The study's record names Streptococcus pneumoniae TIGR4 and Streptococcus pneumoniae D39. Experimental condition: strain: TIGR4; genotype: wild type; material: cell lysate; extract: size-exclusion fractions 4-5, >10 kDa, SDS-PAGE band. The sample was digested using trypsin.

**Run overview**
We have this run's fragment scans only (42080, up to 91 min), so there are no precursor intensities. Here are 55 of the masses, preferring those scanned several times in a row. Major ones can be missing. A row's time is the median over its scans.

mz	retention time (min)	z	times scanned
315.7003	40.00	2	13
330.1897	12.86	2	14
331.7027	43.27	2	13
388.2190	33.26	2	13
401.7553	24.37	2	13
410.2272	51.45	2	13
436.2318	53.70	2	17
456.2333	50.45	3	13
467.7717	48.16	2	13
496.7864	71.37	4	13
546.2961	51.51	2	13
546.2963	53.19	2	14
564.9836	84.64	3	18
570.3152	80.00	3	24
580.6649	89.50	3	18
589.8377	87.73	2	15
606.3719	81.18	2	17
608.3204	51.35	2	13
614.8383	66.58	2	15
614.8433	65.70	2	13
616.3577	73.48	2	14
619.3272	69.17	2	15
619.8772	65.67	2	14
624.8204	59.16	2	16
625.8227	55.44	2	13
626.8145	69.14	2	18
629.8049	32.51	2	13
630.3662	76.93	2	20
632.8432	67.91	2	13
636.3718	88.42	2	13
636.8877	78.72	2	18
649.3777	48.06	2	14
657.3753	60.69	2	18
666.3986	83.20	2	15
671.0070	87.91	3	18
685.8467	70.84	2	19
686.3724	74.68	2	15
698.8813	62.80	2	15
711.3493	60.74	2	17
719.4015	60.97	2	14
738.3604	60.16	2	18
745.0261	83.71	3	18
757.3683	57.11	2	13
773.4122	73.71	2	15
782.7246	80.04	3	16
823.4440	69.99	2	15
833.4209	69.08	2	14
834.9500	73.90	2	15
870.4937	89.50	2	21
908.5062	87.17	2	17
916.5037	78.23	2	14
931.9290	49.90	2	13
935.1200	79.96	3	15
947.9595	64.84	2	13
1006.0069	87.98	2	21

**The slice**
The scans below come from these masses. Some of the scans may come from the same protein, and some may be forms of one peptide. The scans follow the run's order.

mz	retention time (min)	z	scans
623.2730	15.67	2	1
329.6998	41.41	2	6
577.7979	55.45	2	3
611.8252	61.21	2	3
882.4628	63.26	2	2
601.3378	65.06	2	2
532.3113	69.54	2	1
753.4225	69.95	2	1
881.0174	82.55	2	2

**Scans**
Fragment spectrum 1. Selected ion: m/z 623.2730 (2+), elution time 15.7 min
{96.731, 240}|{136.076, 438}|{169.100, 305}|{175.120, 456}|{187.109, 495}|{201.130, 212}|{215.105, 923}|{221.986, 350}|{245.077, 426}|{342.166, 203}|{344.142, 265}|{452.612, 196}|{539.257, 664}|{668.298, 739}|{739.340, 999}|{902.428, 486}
Possible identities:
1) VDEYAESYNR (confidence 99%)
Protein: Type I restriction-modification system, S subunit (hsdS, A0A0H2ZM63)
Fragment assignments: 175.120 [y1] | 539.257 [y4] | 668.298 [y5] | 739.340 [y6] | 215.105 [b2] | 344.142 [b3] | 187.109 [a2] | 245.077 [int. DE] | 136.076 [immonium Y]

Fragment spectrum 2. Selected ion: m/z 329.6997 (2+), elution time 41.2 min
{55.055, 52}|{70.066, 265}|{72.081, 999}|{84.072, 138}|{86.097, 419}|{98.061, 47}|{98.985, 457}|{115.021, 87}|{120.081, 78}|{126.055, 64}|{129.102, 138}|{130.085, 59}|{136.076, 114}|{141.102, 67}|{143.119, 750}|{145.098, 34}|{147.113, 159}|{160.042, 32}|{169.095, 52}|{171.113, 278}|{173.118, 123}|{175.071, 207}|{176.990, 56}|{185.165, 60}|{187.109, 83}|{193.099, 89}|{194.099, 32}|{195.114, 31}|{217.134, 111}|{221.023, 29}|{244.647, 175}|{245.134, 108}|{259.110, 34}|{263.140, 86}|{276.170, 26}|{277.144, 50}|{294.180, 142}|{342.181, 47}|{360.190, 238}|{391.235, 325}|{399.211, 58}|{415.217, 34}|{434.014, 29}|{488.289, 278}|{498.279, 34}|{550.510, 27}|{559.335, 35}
Possible identities: unassigned

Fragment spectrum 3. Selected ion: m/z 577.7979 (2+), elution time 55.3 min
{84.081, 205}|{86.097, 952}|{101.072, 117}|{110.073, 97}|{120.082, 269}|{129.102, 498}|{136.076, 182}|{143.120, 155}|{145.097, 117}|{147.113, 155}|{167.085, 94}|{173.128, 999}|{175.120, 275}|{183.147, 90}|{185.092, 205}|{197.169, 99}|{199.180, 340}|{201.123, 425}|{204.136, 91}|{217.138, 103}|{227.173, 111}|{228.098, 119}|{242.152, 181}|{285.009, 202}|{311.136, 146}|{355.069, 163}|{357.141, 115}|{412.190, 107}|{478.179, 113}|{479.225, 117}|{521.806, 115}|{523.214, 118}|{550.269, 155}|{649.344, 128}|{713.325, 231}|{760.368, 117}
Possible identities:
1) SILQYAM(ox)QGK (confidence 99%)
Protein: Type I restriction-modification system, S subunit (hsdS, A0A0H2ZM63)
Fragment assignments: 147.113 [y1] | 204.136 [y2] | 479.225 [y4] | 550.269 [y5] | 713.325 [y6] | 201.123 [b2] | 129.102 [y1-H2O] | 173.128 [a2] | 242.152 [int. LQ] | 84.081 [immonium K-NH3] | 86.097 [immonium L/I] | 101.072 [immonium Q] | 136.076 [immonium Y]

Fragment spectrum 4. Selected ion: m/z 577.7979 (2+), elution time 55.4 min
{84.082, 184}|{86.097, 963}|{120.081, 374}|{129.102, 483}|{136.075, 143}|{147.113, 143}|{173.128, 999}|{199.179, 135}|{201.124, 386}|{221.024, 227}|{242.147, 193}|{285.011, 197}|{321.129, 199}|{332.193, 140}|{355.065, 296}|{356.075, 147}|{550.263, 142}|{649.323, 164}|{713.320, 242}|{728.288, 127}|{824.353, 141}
Same precursor as scan 3 and at about the same time. Shared peaks include scan 3's b2, y1, y5 and y6.
Possible identities:
1) SILQYAM(ox)QGK (confidence 99%)
Protein: Type I restriction-modification system, S subunit (hsdS, A0A0H2ZM63)
Fragment assignments: 147.113 [y1] | 332.193 [y3] | 550.263 [y5] | 713.320 [y6] | 201.124 [b2] | 129.102 [y1-H2O] | 824.353 [y7-NH3] | 173.128 [a2] | 242.147 [int. LQ] | 84.082 [immonium K-NH3] | 86.097 [immonium L/I] | 136.075 [immonium Y]

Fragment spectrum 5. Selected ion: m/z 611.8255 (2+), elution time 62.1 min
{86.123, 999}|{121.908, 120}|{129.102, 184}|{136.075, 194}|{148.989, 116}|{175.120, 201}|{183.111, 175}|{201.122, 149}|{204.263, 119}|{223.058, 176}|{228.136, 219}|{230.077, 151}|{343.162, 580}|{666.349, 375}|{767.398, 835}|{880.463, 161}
Possible identities:
1) LNDITSYIQR (confidence 99%)
Protein: Type I restriction-modification system, S subunit (hsdS, A0A0H2ZM63)
Fragment assignments: 175.120 [y1] | 666.349 [y5] | 767.398 [y6] | 228.136 [b2] | 343.162 [b3] | 230.077 [int. ND] | 136.075 [immonium Y]

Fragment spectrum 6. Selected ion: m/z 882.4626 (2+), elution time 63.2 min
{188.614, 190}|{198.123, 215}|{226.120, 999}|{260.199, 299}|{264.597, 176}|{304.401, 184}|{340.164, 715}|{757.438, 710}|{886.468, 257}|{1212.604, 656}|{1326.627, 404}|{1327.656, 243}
Possible identities:
1) LVPQNPNDEPASELLK (confidence 90%)
Protein: Type I restriction-modification system, S subunit (hsdS, A0A0H2ZM63)
Fragment assignments: 260.199 [y2] | 757.438 [y7] | 1212.604 [y11] | 1326.627 [y12] | 198.123 [int. PQ-CO] | 226.120 [int. PQ] | 340.164 [int. PQN]

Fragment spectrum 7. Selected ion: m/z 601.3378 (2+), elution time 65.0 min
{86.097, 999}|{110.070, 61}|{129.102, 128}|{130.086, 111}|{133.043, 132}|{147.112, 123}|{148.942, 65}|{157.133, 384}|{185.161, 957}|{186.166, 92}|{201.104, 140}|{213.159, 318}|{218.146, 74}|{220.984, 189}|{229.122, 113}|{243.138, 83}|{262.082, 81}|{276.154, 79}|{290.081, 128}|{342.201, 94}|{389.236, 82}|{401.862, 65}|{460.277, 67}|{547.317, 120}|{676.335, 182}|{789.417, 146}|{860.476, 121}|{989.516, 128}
Possible identities:
1) IVEAIESALEK (confidence 99%)
Protein: a variant or close relative of Type I restriction-modification system, S subunit (hsdS, A0A0H2ZM63)
Fragment assignments: 147.112 [y1] | 276.154 [y2] | 389.236 [y3] | 460.277 [y4] | 547.317 [y5] | 860.476 [y8] | 989.516 [y9] | 213.159 [b2] | 342.201 [b3] | 129.102 [y1-H2O] | 130.086 [y1-NH3] | 86.097 [immonium L/I]

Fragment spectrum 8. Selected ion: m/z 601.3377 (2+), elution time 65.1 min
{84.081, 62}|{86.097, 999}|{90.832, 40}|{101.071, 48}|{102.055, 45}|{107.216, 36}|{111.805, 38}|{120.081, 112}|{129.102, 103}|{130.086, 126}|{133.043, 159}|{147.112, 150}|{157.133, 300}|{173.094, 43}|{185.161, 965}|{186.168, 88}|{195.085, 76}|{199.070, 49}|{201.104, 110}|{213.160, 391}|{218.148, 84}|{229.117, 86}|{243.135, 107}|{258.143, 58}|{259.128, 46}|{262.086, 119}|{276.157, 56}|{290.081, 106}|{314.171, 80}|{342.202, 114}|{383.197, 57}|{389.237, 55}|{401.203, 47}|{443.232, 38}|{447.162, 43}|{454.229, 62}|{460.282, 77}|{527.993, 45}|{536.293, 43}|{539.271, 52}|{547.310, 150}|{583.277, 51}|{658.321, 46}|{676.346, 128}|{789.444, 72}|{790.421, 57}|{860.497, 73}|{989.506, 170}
Same precursor as scan 7 and at about the same time. The peaks in common include scan 7's b2, b3, y1, y2, y3, y4, y5 and y9.
Possible identities:
1) IVEAIESALEK (confidence 99%)
Protein: a variant or close relative of Type I restriction-modification system, S subunit (hsdS, A0A0H2ZM63)
Fragment assignments: 147.112 [y1] | 276.157 [y2] | 389.237 [y3] | 460.282 [y4] | 547.310 [y5] | 676.346 [y6] | 789.444 [y7] | 989.506 [y9] | 213.160 [b2] | 342.202 [b3] | 129.102 [y1-H2O] | 130.086 [y1-NH3] | 258.143 [y2-H2O] | 259.128 [y2-NH3] | 536.293 [y10-NH3++] | 229.117 [int. VE] | 243.135 [int. IE] | 314.171 [int. EAI] | 401.203 [int. AIES] | 84.081 [immonium K-NH3] | 86.097 [immonium L/I] | 102.055 [immonium E]

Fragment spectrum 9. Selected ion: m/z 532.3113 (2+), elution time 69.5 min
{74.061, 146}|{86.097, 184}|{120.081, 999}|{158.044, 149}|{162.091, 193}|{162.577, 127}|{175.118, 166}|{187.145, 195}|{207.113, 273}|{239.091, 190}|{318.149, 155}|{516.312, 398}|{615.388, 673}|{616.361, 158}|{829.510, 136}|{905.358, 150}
Possible identities:
1) FSTLVEIVR (confidence 99%)
Protein: Type I restriction-modification system, S subunit (hsdS, A0A0H2ZM63)
Fragment assignments: 175.118 [y1] | 516.312 [y4] | 615.388 [y5] | 829.510 [y7] | 318.149 [b3-H2O] | 207.113 [a2] | 74.061 [immonium T] | 86.097 [immonium L/I] | 120.081 [immonium F]

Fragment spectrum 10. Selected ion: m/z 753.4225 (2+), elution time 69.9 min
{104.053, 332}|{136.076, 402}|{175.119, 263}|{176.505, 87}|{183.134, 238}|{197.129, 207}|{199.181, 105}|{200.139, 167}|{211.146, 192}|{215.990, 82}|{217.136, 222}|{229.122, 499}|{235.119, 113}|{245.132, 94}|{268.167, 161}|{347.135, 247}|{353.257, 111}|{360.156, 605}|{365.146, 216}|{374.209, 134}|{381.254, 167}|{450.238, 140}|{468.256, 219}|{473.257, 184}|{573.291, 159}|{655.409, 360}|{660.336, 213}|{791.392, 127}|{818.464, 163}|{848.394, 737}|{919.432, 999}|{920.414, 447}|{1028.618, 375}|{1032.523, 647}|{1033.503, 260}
Possible identities:
1) YSNIPIYPVIAQK (confidence 90%)
Protein: Type I restriction-modification system, S subunit (hsdS, A0A0H2ZM63)
Fragment assignments: 655.409 [y6] | 818.464 [y7] | 1028.618 [y9] | 365.146 [b3] | 347.135 [b3-H2O] | 136.076 [immonium Y]

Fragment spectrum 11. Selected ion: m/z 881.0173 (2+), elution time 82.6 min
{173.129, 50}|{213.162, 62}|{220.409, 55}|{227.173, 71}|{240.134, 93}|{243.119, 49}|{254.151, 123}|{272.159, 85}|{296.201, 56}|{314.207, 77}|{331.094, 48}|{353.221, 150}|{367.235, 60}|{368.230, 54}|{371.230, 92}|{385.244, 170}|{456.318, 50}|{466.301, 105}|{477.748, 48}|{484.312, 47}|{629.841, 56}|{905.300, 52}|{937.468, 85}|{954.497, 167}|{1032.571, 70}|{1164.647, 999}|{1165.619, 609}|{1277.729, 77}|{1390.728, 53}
Possible identities:
1) VASILIPLPPLSEQQR (confidence 90%)
Protein: Type I restriction-modification system, S subunit (hsdS, A0A0H2ZM63)
Fragment assignments: 954.497 [y8] | 477.748 [y8++] | 1164.647 [y10] | 1277.729 [y11] | 371.230 [b4] | 484.312 [b5] | 937.468 [y8-NH3] | 240.134 [b3-H2O] | 353.221 [b4-H2O] | 466.301 [b5-H2O] | 456.318 [a5] | 227.173 [int. IL] | 254.151 [int. ASI-H2O] | 272.159 [int. ASI] | 314.207 [int. SIL] | 385.244 [int. ASIL]

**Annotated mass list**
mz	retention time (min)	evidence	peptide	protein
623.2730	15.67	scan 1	VDEYAESYNR	hsdS
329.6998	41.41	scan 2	unassigned	-
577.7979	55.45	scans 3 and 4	SILQYAM(ox)QGK	hsdS
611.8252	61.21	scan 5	LNDITSYIQR	hsdS
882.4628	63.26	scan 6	LVPQNPNDEPASELLK	hsdS
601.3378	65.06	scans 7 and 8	IVEAIESALEK	a variant or close relative of hsdS
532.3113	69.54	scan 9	FSTLVEIVR	hsdS
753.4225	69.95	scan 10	YSNIPIYPVIAQK	hsdS
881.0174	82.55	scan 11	VASILIPLPPLSEQQR	hsdS

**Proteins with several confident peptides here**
- Scans 1, 3, 4, 5, 6, 7, 8, 9, 10 and 11: 8 peptides of Type I restriction-modification system, S subunit (hsdS, A0A0H2ZM63) or of its close relatives.